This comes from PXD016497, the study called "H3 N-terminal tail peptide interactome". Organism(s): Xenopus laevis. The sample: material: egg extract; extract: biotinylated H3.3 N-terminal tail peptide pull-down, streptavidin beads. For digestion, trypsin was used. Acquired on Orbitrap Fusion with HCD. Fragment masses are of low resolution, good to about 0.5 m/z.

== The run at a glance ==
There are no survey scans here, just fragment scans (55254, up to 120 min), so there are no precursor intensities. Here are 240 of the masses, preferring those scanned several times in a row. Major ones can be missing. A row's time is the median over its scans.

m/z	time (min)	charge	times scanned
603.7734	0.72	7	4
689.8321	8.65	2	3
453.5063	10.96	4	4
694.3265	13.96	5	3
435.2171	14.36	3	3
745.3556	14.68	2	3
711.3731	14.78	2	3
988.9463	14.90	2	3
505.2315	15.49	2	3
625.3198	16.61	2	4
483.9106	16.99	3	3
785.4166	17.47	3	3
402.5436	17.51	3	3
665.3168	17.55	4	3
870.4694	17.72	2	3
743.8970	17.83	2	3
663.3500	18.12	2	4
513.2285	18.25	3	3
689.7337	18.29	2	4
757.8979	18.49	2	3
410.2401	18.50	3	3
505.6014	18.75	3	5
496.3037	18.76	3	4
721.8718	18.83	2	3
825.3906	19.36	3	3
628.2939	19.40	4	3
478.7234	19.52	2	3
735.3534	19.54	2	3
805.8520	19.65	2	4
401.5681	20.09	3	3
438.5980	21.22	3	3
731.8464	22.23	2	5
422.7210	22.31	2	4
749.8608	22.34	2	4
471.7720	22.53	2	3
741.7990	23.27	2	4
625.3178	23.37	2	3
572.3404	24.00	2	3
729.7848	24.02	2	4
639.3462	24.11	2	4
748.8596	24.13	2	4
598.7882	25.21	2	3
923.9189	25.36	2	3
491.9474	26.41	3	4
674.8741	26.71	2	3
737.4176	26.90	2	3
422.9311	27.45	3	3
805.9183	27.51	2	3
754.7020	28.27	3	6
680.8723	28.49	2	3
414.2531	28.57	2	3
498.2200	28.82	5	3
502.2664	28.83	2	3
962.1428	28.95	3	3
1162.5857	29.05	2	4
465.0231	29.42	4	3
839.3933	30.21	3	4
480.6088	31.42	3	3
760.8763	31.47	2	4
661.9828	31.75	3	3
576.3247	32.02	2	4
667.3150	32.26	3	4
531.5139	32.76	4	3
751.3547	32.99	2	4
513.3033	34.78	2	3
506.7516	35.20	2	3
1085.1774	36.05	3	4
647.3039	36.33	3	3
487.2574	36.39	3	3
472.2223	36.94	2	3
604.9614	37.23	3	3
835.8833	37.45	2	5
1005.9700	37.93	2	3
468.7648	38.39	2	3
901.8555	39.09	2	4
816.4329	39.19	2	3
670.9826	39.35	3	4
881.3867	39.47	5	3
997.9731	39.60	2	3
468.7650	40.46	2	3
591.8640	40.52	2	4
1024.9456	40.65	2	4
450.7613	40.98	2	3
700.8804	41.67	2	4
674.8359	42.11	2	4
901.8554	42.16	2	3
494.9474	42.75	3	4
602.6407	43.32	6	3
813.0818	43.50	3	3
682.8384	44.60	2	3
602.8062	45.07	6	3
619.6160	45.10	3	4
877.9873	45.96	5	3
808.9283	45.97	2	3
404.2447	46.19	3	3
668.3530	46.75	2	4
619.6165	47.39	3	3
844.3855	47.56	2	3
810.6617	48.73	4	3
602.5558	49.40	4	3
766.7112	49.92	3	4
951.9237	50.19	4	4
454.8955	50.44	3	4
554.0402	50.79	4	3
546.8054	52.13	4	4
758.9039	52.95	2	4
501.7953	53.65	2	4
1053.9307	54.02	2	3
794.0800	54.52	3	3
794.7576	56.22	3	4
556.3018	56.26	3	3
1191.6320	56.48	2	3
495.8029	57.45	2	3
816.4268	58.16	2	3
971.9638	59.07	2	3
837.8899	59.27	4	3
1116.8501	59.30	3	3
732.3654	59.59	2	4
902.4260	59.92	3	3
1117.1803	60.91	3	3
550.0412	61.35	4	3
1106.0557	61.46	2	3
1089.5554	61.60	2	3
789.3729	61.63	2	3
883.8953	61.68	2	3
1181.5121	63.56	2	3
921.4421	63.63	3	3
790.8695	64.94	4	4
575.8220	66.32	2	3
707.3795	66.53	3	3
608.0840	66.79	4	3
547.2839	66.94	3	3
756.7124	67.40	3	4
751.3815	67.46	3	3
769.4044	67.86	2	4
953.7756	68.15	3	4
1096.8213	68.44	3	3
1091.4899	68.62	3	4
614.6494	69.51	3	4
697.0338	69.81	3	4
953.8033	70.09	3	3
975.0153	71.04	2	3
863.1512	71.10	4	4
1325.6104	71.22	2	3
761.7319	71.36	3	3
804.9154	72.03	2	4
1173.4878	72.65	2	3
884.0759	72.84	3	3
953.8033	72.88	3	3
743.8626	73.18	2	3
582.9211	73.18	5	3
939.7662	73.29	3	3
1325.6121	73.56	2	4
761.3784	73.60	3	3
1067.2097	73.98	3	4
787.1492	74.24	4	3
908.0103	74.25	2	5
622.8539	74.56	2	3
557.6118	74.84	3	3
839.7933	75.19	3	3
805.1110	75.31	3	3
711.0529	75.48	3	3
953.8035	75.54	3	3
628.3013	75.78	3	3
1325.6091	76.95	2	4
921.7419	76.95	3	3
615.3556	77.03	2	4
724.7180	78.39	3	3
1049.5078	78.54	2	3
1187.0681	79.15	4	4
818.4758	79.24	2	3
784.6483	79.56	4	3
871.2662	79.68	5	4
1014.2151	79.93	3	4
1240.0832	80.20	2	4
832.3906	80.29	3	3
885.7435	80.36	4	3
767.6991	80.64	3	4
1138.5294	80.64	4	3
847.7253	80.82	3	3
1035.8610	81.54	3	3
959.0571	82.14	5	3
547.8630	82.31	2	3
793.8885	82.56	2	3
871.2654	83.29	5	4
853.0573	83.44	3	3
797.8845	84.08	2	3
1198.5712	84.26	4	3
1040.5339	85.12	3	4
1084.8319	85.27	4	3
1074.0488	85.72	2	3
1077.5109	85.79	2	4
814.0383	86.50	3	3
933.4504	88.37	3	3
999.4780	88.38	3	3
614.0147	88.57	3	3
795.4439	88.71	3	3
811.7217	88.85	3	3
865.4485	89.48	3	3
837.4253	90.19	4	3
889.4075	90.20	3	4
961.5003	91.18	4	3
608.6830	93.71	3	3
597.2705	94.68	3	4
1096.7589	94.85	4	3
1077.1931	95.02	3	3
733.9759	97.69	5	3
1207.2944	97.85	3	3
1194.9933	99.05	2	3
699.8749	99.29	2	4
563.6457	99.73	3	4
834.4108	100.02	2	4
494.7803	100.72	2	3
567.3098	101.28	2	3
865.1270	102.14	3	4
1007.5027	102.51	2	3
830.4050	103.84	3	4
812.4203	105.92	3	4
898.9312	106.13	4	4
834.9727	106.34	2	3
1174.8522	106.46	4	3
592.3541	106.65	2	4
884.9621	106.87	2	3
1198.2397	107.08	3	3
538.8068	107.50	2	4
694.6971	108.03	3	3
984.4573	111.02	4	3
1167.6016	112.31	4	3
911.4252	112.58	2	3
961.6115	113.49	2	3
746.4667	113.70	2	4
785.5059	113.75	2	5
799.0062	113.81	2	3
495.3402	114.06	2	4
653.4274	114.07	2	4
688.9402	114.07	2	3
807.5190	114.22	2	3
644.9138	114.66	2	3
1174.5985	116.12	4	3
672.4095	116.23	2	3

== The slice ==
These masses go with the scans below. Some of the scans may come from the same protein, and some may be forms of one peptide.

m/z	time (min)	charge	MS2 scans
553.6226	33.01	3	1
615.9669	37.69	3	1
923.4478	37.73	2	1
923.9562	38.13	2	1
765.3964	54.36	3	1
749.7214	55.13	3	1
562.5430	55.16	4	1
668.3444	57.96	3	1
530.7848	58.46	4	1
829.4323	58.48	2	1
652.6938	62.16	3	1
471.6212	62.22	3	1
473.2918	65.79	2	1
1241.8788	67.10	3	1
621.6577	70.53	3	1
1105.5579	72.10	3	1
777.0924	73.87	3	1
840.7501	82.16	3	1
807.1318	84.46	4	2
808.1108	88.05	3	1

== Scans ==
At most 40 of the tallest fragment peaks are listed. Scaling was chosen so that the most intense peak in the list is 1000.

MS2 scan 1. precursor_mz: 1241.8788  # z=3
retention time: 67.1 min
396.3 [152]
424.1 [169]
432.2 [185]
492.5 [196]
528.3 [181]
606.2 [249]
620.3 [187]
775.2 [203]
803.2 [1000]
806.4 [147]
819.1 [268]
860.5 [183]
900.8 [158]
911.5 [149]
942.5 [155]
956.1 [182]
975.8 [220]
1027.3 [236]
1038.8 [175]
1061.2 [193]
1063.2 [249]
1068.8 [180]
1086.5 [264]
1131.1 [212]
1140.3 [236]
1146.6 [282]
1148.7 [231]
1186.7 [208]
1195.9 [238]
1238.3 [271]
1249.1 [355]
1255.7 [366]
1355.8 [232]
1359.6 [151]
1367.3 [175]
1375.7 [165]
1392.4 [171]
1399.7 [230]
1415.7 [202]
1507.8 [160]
Top hit: SAAGHSLSISTDETDDWETDPDFVNDIDEKEQR via the M+1 peak
Confidence in the match: 0.90
Alternatives: nothing close
Annotated peaks: 424.1 -> b5, 432.2 -> y3, 606.2 -> b7-H2O, 803.2 -> y13^2, 806.4 -> b9-H2O, 911.5 -> b10, 975.8 -> y16^2, 1068.8 -> y17^2, 1146.6 -> y9, 1375.7 -> y11-NH3, 1507.8 -> y12

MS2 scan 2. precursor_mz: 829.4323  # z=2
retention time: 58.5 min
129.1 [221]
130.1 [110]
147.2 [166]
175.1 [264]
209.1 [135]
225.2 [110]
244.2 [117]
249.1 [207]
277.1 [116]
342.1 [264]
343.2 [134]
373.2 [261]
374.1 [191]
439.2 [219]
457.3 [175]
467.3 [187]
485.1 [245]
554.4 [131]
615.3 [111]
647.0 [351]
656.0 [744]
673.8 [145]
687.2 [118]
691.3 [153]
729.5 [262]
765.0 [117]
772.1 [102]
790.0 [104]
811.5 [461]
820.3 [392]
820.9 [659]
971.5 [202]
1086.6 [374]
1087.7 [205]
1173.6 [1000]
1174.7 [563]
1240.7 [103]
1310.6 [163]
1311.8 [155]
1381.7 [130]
Top hit: EFAHSDLENTLILR
Confidence in the match: 0.99
Alternatives: nothing close
Annotated peaks: 175.1 -> y1, 249.1 -> a2, 277.1 -> b2, 457.3 -> a4, 467.3 -> b4-H2O, 485.1 -> b4, 554.4 -> b5-H2O, 615.3 -> y5, 647.0 -> y11-H2O^2, 656.0 -> y11^2, 687.2 -> b6, 691.3 -> y12^2, 729.5 -> y6, 765.0 -> y13^2, 820.3 -> p-H2O^2, 971.5 -> y8, 1086.6 -> y9, 1087.7 -> y9 isotope, 1173.6 -> y10, 1174.7 -> y10 isotope, 1310.6 -> y11, 1311.8 -> y11 isotope, 1381.7 -> y12

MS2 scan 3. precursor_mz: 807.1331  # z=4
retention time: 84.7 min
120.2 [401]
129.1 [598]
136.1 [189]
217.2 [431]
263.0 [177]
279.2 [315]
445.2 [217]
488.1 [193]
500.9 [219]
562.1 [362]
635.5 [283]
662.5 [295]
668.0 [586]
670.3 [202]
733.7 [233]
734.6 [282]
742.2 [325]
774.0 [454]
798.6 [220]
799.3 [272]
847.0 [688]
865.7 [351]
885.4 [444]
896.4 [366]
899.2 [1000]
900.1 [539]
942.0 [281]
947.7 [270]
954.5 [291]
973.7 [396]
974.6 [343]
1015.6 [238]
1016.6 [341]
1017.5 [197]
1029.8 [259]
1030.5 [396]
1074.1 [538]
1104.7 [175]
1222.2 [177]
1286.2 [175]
Top hit: FDPFGPIGSGRPRPDPDHLPPPGYDDM[Oxidation]FL
Confidence in the match: 0.90
Alternatives: nothing close
Annotated peaks: 120.2 -> immonium F, 136.1 -> immonium Y, 263.0 -> b2, 279.2 -> y2, 799.3 -> y21^3 or b15^2, 973.7 -> b18^2, 1030.5 -> b19^2

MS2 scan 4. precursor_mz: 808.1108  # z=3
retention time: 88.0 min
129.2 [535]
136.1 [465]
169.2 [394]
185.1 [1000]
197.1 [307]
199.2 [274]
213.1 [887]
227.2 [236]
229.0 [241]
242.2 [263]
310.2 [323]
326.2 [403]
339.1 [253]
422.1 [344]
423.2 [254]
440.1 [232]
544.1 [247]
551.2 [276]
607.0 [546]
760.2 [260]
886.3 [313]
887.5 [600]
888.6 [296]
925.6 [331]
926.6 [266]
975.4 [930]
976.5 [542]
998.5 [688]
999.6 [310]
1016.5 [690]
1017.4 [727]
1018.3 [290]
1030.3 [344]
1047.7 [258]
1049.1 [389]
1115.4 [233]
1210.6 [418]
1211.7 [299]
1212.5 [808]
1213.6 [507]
Top hit: VILQTLKEVADPVETDFTLYK
Confidence in the match: 0.90
Alternatives: nothing close
Annotated peaks: 129.2 -> y1-H2O, 136.1 -> immonium Y, 185.1 -> a2, 213.1 -> b2, 310.2 -> y2, 326.2 -> b3, 423.2 -> y3, 607.0 -> y10^2, 887.5 -> y7, 888.6 -> y7 isotope, 925.6 -> b8, 1016.5 -> y8, 1049.1 -> y18^2, 1115.4 -> y9, 1210.6 -> b11, 1211.7 -> b11 isotope, 1212.5 -> y10, 1213.6 -> y10 isotope

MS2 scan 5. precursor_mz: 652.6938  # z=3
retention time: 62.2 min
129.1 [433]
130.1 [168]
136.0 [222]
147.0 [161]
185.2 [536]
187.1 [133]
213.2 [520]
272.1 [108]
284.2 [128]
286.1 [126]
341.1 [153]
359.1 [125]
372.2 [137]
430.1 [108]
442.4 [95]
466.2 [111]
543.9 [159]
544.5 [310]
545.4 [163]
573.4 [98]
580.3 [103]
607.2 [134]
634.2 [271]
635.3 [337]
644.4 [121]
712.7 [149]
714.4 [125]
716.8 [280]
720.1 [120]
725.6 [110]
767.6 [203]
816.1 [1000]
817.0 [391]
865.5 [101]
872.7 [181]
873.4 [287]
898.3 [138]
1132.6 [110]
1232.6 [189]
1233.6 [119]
Top hit: VLLPTSLTEEEEALQRK
Confidence in the match: 0.99
Alternatives: nothing close
Annotated peaks: 129.1 -> y1-H2O, 147.0 -> y1, 185.2 -> a2, 213.2 -> b2, 286.1 -> y2-NH3, 544.5 -> y14^3 or y4, 716.8 -> y12^2, 767.6 -> y13^2, 816.1 -> y14^2, 872.7 -> y15^2, 873.4 -> y7, 1232.6 -> y10, 1233.6 -> y10 isotope

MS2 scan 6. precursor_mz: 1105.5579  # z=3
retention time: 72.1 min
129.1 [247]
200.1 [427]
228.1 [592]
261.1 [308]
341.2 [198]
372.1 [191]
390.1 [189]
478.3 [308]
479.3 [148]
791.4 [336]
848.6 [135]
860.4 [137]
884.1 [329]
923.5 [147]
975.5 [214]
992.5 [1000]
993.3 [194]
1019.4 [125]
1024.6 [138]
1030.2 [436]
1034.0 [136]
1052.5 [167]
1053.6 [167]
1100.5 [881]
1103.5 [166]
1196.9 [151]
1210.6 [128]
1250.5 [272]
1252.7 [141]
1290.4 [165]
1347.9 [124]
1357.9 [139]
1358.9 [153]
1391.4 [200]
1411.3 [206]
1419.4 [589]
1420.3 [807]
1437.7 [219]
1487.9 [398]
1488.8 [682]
Top hit: NIIHGSDSVESANKEIALWFKDEELVENK
Confidence in the match: 0.90
Alternatives: nothing close
Annotated peaks: 129.1 -> y1-H2O, 200.1 -> a2, 228.1 -> b2, 261.1 -> y2, 341.2 -> b3, 372.1 -> y3-H2O, 390.1 -> y3, 478.3 -> b4, 791.4 -> b15^2, 860.4 -> y7, 923.5 -> b9, 975.5 -> y8, 992.5 -> y26^3, 1030.2 -> y27^3, 1052.5 -> b10, 1103.5 -> y9, 1196.9 -> y20^2, 1210.6 -> b12, 1250.5 -> y10, 1419.4 -> y25^2, 1487.9 -> y26^2

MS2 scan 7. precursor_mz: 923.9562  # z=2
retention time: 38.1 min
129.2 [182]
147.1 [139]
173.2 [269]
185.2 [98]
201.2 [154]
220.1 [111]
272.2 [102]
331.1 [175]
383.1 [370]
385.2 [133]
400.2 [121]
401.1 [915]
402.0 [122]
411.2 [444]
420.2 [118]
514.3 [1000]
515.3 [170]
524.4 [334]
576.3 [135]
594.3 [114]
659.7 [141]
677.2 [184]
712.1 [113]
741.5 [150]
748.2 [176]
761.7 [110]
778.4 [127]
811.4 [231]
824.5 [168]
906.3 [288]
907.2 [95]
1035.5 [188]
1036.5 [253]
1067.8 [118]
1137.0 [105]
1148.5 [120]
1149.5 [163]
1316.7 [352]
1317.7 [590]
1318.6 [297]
Top hit: SLSDQPAIDTATATEQAK
Confidence in the match: 0.90
Alternatives: nothing close
Annotated peaks: 147.1 -> y1, 173.2 -> a2, 201.2 -> b2, 385.2 -> b4-H2O, 514.3 -> b5-NH3, 515.3 -> b5-NH3 isotope, 576.3 -> y5, 1035.5 -> y10, 1148.5 -> y11, 1316.7 -> y13

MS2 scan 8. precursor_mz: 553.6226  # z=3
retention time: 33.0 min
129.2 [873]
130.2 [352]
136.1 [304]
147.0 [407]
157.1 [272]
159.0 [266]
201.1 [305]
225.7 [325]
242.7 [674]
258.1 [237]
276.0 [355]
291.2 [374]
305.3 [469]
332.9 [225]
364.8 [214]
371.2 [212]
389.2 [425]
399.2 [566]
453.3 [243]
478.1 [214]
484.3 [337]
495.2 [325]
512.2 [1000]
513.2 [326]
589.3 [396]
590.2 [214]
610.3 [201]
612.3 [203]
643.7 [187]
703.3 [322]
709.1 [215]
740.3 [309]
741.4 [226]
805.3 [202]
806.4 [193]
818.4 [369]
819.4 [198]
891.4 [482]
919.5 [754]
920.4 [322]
Top hit: NQRIPMTDNSLIEK
Confidence in the match: 0.99
Alternatives: nothing close
Annotated peaks: 147.0 -> y1, 258.1 -> y2-H2O, 276.0 -> y2, 305.3 -> b5^2, 389.2 -> y3, 399.2 -> b3, 495.2 -> b4-NH3, 512.2 -> b4, 513.2 -> b4 isotope, 589.3 -> y5, 703.3 -> y6, 709.1 -> y12^2, 740.3 -> b6, 818.4 -> y7, 819.4 -> y7 isotope, 919.5 -> y8, 920.4 -> y8 isotope

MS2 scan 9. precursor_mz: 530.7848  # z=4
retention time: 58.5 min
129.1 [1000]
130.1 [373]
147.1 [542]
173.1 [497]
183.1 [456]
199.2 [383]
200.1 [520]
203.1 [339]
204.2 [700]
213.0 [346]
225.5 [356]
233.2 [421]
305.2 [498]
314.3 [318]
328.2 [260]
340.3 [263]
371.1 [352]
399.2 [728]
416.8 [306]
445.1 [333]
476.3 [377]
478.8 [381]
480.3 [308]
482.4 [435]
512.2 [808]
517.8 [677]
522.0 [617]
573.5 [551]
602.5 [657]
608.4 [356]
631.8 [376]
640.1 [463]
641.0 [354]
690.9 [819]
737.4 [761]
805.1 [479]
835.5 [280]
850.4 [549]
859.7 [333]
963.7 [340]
Against scan 8, this peptide measures about 461.26 Da heavier. Recurring here: that scan's b3, b4 and y1. Moved by the same mass: that scan's y2 to 737.4 (y6 here), y3 to 850.4 (y7 here).
Top hit: NQRIPMTDNSLIEKYLGK
Confidence in the match: 0.99
Alternatives: nothing close
Annotated peaks: 147.1 -> y1, 200.1 -> b3^2, 204.2 -> y2, 399.2 -> b3, 478.8 -> b8^2, 480.3 -> y4, 512.2 -> b4, 608.4 -> y5, 690.9 -> y12^2, 737.4 -> y6, 805.1 -> y14^2, 850.4 -> y7, 963.7 -> y8

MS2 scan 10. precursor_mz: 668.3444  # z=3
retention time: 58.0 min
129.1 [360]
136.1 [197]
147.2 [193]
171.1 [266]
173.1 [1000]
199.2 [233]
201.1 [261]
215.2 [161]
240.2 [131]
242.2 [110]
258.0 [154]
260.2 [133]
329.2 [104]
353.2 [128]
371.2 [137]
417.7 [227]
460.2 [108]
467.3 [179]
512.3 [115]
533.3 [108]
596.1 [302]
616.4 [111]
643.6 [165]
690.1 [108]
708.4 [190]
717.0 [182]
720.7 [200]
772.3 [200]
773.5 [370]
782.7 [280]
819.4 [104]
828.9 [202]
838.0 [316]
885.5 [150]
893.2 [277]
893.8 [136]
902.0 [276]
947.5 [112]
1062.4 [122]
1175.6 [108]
Top hit: SLQEIQELDKDDESLIK
Confidence in the match: 0.99
Alternatives: nothing close
Annotated peaks: 129.1 -> y1-H2O, 147.2 -> y1, 173.1 -> a2, 201.1 -> b2, 242.2 -> y2-H2O, 260.2 -> y2, 329.2 -> b3, 460.2 -> y4, 596.1 -> y15-H2O^3 or y15-NH3^3, 717.0 -> y12^2, 772.3 -> b13^2, 773.5 -> y13^2, 819.4 -> y7, 838.0 -> y14^2, 893.2 -> y15-H2O^2, 902.0 -> y15^2, 947.5 -> y8, 1062.4 -> y9, 1175.6 -> y10

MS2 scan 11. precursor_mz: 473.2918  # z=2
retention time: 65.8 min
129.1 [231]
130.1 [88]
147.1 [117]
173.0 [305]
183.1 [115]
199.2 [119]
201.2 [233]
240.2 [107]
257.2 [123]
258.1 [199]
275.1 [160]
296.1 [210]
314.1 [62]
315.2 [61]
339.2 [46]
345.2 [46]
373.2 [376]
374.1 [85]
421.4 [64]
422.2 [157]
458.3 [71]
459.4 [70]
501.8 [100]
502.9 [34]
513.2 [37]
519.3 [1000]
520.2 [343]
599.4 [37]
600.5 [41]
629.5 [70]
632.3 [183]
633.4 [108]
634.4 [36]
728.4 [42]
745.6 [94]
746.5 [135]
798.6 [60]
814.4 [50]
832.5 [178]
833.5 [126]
Top hit: LSLLPFQK
Confidence in the match: 0.99
Alternatives: nothing close
Annotated peaks: 129.1 -> y1-H2O, 147.1 -> y1, 173.0 -> a2, 183.1 -> b2-H2O, 201.2 -> b2, 257.2 -> y2-H2O, 258.1 -> y2-NH3, 275.1 -> y2, 296.1 -> b3-H2O, 314.1 -> b3, 373.2 -> y6^2, 422.2 -> y3, 519.3 -> y4, 520.2 -> y4 isotope, 632.3 -> y5, 728.4 -> y6-NH3, 745.6 -> y6, 814.4 -> y7-H2O, 832.5 -> y7

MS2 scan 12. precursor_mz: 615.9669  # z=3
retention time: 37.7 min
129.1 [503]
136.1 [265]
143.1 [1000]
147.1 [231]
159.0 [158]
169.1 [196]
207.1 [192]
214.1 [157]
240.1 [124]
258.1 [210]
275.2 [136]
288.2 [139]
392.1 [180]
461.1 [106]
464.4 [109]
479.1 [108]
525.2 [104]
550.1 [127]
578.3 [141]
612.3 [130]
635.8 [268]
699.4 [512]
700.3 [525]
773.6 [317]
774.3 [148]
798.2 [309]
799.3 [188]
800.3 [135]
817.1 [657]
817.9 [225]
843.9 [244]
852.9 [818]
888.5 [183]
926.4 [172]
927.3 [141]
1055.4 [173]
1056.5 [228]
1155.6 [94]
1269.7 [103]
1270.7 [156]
Top hit: AAASFEDVEKVSSSYQK
Confidence in the match: 0.99
Alternatives: nothing close
Annotated peaks: 129.1 -> y1-H2O, 136.1 -> immonium Y, 143.1 -> b2, 147.1 -> y1, 214.1 -> b3, 258.1 -> y2-NH3, 275.2 -> y2, 461.1 -> b9^2 or y12-H2O^3, 525.2 -> y4, 612.3 -> y5, 635.8 -> y11^2, 699.4 -> y6, 700.3 -> y12^2, 773.6 -> y13^2, 798.2 -> y7, 799.3 -> y7 isotope, 817.1 -> y14^2, 852.9 -> y15^2, 926.4 -> y8, 1055.4 -> y9, 1269.7 -> y11

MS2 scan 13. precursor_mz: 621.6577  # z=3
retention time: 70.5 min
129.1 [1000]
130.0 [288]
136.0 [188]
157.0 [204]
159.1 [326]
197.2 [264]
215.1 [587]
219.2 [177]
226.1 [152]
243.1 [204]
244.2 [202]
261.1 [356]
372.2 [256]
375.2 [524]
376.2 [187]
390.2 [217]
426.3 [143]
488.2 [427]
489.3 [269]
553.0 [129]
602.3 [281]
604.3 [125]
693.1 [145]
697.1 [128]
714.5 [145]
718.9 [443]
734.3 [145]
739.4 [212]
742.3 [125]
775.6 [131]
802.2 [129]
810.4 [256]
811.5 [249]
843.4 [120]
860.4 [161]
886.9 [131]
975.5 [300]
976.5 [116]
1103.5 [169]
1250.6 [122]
Against scan 6, this peptide measures about 1451.70 Da lighter. Shared peaks include that scan's y2, y3, y7, y8, y9 and y10.
Top hit: EIALWFKDEELVENK
Confidence in the match: 0.99
Alternatives: nothing close
Annotated peaks: 129.1 -> y1-H2O, 159.1 -> immonium W, 215.1 -> a2, 243.1 -> b2, 261.1 -> y2, 372.2 -> y3-H2O, 390.2 -> y3, 488.2 -> y8^2, 489.3 -> y4, 602.3 -> y5, 718.9 -> y11^2, 775.6 -> y12^2, 802.2 -> b13^2 or y13-H2O^2, 843.4 -> y7-NH3, 860.4 -> y7, 975.5 -> y8, 976.5 -> y8 isotope, 1103.5 -> y9, 1250.6 -> y10

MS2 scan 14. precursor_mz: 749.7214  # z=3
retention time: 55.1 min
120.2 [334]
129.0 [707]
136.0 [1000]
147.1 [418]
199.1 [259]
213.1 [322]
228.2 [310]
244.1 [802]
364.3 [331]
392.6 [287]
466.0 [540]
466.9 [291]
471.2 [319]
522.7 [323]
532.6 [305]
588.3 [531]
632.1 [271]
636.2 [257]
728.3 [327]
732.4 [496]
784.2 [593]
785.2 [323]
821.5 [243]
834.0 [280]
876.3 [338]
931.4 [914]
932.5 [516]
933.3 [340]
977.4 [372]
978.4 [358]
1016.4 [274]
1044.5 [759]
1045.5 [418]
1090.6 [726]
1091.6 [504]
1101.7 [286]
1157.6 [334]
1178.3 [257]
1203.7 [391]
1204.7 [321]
Top hit: EGRPSGEAFIILDTEEDLKK
Confidence in the match: 0.90
Alternatives: nothing close
Annotated peaks: 120.2 -> immonium F, 147.1 -> y1, 392.6 -> b8^2, 522.7 -> b10^2, 636.2 -> b12^2, 732.4 -> y12^2, 784.2 -> b8, 785.2 -> b8 isotope, 931.4 -> b9, 932.5 -> b9 isotope, 977.4 -> y8, 1044.5 -> b10, 1045.5 -> b10 isotope, 1090.6 -> y9, 1091.6 -> y9 isotope, 1157.6 -> b11, 1203.7 -> y10, 1204.7 -> y10 isotope

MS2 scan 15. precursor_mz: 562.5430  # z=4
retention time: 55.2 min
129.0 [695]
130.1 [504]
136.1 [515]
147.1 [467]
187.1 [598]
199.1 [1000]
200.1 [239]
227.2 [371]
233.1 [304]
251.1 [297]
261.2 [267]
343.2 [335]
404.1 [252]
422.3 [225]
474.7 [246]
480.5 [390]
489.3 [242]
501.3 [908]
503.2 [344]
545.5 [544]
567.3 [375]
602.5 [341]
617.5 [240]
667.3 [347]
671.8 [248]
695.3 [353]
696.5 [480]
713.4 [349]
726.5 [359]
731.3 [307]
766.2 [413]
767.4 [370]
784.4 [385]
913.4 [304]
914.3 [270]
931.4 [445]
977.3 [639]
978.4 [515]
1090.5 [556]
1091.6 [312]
Same neutral mass as scan 14, in a different charge state and at about the same time. Recurring here: scan 14's b8, b9, y1, y8 and y9.
Top hit: EGRPSGEAFIILDTEEDLKK
Confidence in the match: 0.99
Alternatives: nothing close
Annotated peaks: 129.0 -> y1-H2O, 147.1 -> y1, 187.1 -> b2, 343.2 -> b3, 422.3 -> b4-H2O, 489.3 -> y8^2, 503.2 -> y4, 602.5 -> y10^2, 713.4 -> b7, 784.4 -> b8, 913.4 -> b9-H2O, 931.4 -> b9, 977.3 -> y8, 1090.5 -> y9, 1091.6 -> y9 isotope

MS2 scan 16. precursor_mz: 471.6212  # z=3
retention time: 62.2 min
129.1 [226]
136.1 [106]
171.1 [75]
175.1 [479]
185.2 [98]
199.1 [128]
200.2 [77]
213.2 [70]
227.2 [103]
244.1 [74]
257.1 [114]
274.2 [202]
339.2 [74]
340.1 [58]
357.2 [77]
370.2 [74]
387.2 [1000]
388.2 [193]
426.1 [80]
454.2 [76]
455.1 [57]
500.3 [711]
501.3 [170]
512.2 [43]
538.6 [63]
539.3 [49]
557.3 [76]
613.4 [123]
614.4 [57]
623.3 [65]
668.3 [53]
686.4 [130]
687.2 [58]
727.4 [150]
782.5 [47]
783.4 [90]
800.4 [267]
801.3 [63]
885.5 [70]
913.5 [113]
Top hit: KIDLSENLILVR
Confidence in the match: 0.99
Alternatives: nothing close
Annotated peaks: 175.1 -> y1, 257.1 -> y2-NH3, 274.2 -> y2, 339.2 -> b3-H2O, 357.2 -> b3, 370.2 -> y3-NH3, 387.2 -> y3, 388.2 -> y3 isotope, 500.3 -> y4, 501.3 -> y4 isotope, 539.3 -> b5-H2O, 557.3 -> b5, 613.4 -> y5, 614.4 -> y5 isotope, 668.3 -> b6-H2O, 686.4 -> b6, 687.2 -> b6 isotope, 727.4 -> y6, 783.4 -> b7-NH3, 800.4 -> b7, 801.3 -> b7 isotope, 913.5 -> b8

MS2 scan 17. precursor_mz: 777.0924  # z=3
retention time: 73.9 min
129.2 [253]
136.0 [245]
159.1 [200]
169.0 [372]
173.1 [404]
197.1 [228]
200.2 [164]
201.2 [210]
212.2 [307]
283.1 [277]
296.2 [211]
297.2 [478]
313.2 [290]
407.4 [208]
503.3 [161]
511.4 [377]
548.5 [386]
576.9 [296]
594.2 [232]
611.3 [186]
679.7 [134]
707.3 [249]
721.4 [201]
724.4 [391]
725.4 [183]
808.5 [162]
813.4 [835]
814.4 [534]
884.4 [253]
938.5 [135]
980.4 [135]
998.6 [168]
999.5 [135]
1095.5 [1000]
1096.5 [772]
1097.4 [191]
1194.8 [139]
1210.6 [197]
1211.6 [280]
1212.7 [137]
Top hit: QALLGQLPAQVDPNAPNVQVTR
Confidence in the match: 0.90
Alternatives: nothing close
Annotated peaks: 200.2 -> b2, 313.2 -> b3, 407.4 -> y7^2, 503.3 -> y4, 548.5 -> y10^2, 594.2 -> b6-NH3, 611.3 -> b6, 707.3 -> b7-NH3, 724.4 -> b7, 725.4 -> b7 isotope, 813.4 -> y7, 814.4 -> y7 isotope, 884.4 -> y8, 980.4 -> y9-H2O, 998.6 -> y9, 999.5 -> y9 isotope, 1095.5 -> y10, 1096.5 -> y10 isotope, 1210.6 -> y11

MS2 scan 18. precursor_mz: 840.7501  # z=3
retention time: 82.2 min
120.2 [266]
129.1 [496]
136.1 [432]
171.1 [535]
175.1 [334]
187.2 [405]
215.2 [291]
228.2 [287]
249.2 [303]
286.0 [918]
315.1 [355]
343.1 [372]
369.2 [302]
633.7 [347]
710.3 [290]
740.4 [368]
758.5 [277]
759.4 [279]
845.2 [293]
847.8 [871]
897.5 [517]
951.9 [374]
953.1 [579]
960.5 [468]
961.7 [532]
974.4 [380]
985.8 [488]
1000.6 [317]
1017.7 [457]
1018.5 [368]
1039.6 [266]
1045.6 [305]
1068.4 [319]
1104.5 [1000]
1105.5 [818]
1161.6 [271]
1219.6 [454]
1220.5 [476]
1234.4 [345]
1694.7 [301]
Top hit: VADVTLQVSQFIDSGHLQEYDR
Confidence in the match: 0.99
Alternatives: nothing close
Annotated peaks: 120.2 -> immonium F, 136.1 -> immonium Y, 171.1 -> b2, 175.1 -> y1, 286.0 -> b3, 710.3 -> y5, 740.4 -> y12^2, 847.8 -> y14^2, 897.5 -> y15^2, 960.5 -> y7, 961.7 -> y16^2, 1068.4 -> y18^2, 1104.5 -> y9, 1105.5 -> y9 isotope, 1219.6 -> y10, 1694.7 -> y14

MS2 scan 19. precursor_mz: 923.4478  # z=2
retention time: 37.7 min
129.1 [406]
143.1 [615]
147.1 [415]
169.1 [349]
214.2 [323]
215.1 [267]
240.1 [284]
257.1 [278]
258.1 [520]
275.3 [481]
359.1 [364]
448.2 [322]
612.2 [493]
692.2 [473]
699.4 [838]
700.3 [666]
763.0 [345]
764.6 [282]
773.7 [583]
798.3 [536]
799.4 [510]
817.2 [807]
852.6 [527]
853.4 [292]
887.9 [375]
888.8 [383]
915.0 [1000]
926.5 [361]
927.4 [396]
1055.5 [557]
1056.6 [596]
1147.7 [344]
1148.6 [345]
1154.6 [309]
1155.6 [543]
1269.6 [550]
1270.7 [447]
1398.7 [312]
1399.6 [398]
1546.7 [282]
Same neutral mass as scan 12, at another charge and at about the same time. Shared peaks include scan 12's y6, y7, y8, y9, y11, y13^2, y14^2 and y15^2.
Top hit: AAASFEDVEKVSSSYQK
Confidence in the match: 0.99
Alternatives: nothing close
Annotated peaks: 129.1 -> y1-H2O, 143.1 -> b2, 147.1 -> y1, 214.2 -> b3, 257.1 -> y2-H2O, 275.3 -> y2, 448.2 -> b5, 612.2 -> y5, 692.2 -> b7, 699.4 -> y6, 764.6 -> y13-H2O^2, 773.7 -> y13^2, 798.3 -> y7, 817.2 -> y14^2, 852.6 -> y15^2, 887.9 -> y16^2, 926.5 -> y8, 1055.5 -> y9, 1147.7 -> b11, 1154.6 -> y10, 1269.6 -> y11, 1270.7 -> y11 isotope, 1398.7 -> y12

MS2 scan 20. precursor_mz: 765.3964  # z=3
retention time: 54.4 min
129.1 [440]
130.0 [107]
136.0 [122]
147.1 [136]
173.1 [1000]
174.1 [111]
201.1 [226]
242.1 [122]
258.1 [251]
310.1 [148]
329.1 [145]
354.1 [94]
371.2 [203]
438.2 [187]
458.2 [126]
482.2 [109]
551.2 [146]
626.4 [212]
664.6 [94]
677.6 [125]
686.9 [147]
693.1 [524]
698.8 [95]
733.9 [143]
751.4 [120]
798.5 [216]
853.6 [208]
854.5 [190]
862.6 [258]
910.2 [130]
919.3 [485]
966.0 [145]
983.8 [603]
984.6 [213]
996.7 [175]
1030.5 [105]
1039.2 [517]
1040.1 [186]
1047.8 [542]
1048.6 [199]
Relative to scan 10, the neutral mass is about 291.16 Da heavier. Recurring here: that scan's b2, b3 and y1. Moved by the same mass, divided by the ion's charge: scan 10's y2 to 551.2 (y4 here), y4 to 751.4 (y6 here), y12^2 to 862.6 (y14^2 here), y13^2 to 919.3 (y15^2 here), y14^2 to 983.8 (y16^2 here).
Top hit: SLQEIQELDKDDESLIKYK
Confidence in the match: 0.99
Alternatives: nothing close
Annotated peaks: 129.1 -> y1-H2O, 136.0 -> immonium Y, 147.1 -> y1, 173.1 -> a2, 201.1 -> b2, 310.1 -> y2, 329.1 -> b3, 371.2 -> y9^3, 438.2 -> y3, 458.2 -> b4, 551.2 -> y4, 677.6 -> y11^2, 698.8 -> b12-H2O^2 or y17^3, 733.9 -> y12^2, 751.4 -> y6, 798.5 -> y13^2, 853.6 -> y14-H2O^2, 862.6 -> y14^2, 910.2 -> y15-H2O^2, 919.3 -> y15^2, 983.8 -> y16^2, 1047.8 -> y17^2

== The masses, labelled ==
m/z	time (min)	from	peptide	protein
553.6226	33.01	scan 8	NQRIPMTDNSLIEK	rpl7.L
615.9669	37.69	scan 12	AAASFEDVEKVSSSYQK	cttn.S
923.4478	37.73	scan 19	AAASFEDVEKVSSSYQK	cttn.S
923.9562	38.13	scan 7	SLSDQPAIDTATATEQAK	nelfe.L
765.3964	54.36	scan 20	SLQEIQELDKDDESLIKYK	arhgdig.L
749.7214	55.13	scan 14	EGRPSGEAFIILDTEEDLKK	a variant or close relative of hnrnph3.S
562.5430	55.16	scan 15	EGRPSGEAFIILDTEEDLKK	a variant or close relative of hnrnph3.S
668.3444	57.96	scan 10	SLQEIQELDKDDESLIK	arhgdig.L
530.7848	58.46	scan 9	NQRIPMTDNSLIEKYLGK	rpl7.L
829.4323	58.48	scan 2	EFAHSDLENTLILR	tfrc.L
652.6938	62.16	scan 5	VLLPTSLTEEEEALQRK	nelfe.L
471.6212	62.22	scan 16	KIDLSENLILVR	tfrc.L
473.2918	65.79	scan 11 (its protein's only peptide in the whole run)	LSLLPFQK	ntf2 (rests on one peptide)
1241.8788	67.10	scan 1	SAAGHSLSISTDETDDWETDPDFVNDIDEKEQR via the M+1 peak	cttn.S
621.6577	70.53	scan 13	EIALWFKDEELVENK	Nucleoside diphosphate kinase A1 (P70010)
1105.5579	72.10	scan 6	NIIHGSDSVESANKEIALWFKDEELVENK	Nucleoside diphosphate kinase A1 (P70010)
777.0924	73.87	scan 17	QALLGQLPAQVDPNAPNVQVTR	arhgdig.L
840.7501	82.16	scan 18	VADVTLQVSQFIDSGHLQEYDR	psmf1.L
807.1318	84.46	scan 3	FDPFGPIGSGRPRPDPDHLPPPGYDDM[Oxidation]FL	psmf1.L
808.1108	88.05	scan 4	VILQTLKEVADPVETDFTLYK	tfrc.L

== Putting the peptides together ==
- Scans 1, 12 and 19: 2 peptides of Cortactin S homeolog (cttn.S, B7ZQN6). These scans cover residues 4-36 and 318-334 of its 530 residues.
- Scans 2, 4 and 16: 3 peptides of Transferrin receptor protein 1 (tfrc.L, A0A1L8G9X7). These scans cover residues 253-264, 516-536 and 674-687 of its 775 residues.
- Scans 3 and 18: 2 peptides of Proteasome inhibitor PI31 subunit (psmf1.L, Q5XGW2). These scans cover residues 101-122 and 235-263 of its 263 residues.
- Scans 5 and 7: 2 peptides of Negative elongation factor E (nelfe.L, Q32NN7). These scans cover residues 2-18 and 49-66 of its 335 residues.
- Scans 6 and 13: 2 peptides of Nucleoside diphosphate kinase A1 (P70010). These scans cover residues 116-144 of its 154 residues.
- Scans 8 and 9: 2 peptides of Large ribosomal subunit protein uL30 (rpl7.L, Q3B8I3). These scans cover residues 162-179 of its 246 residues.
- Scans 10, 17 and 20: 3 peptides of Rho GDP dissociation inhibitor (GDI) gamma L homeolog isoform X1 (arhgdig.L, A0A8J0TTL3). These scans cover residues 62-102 of its 232 residues.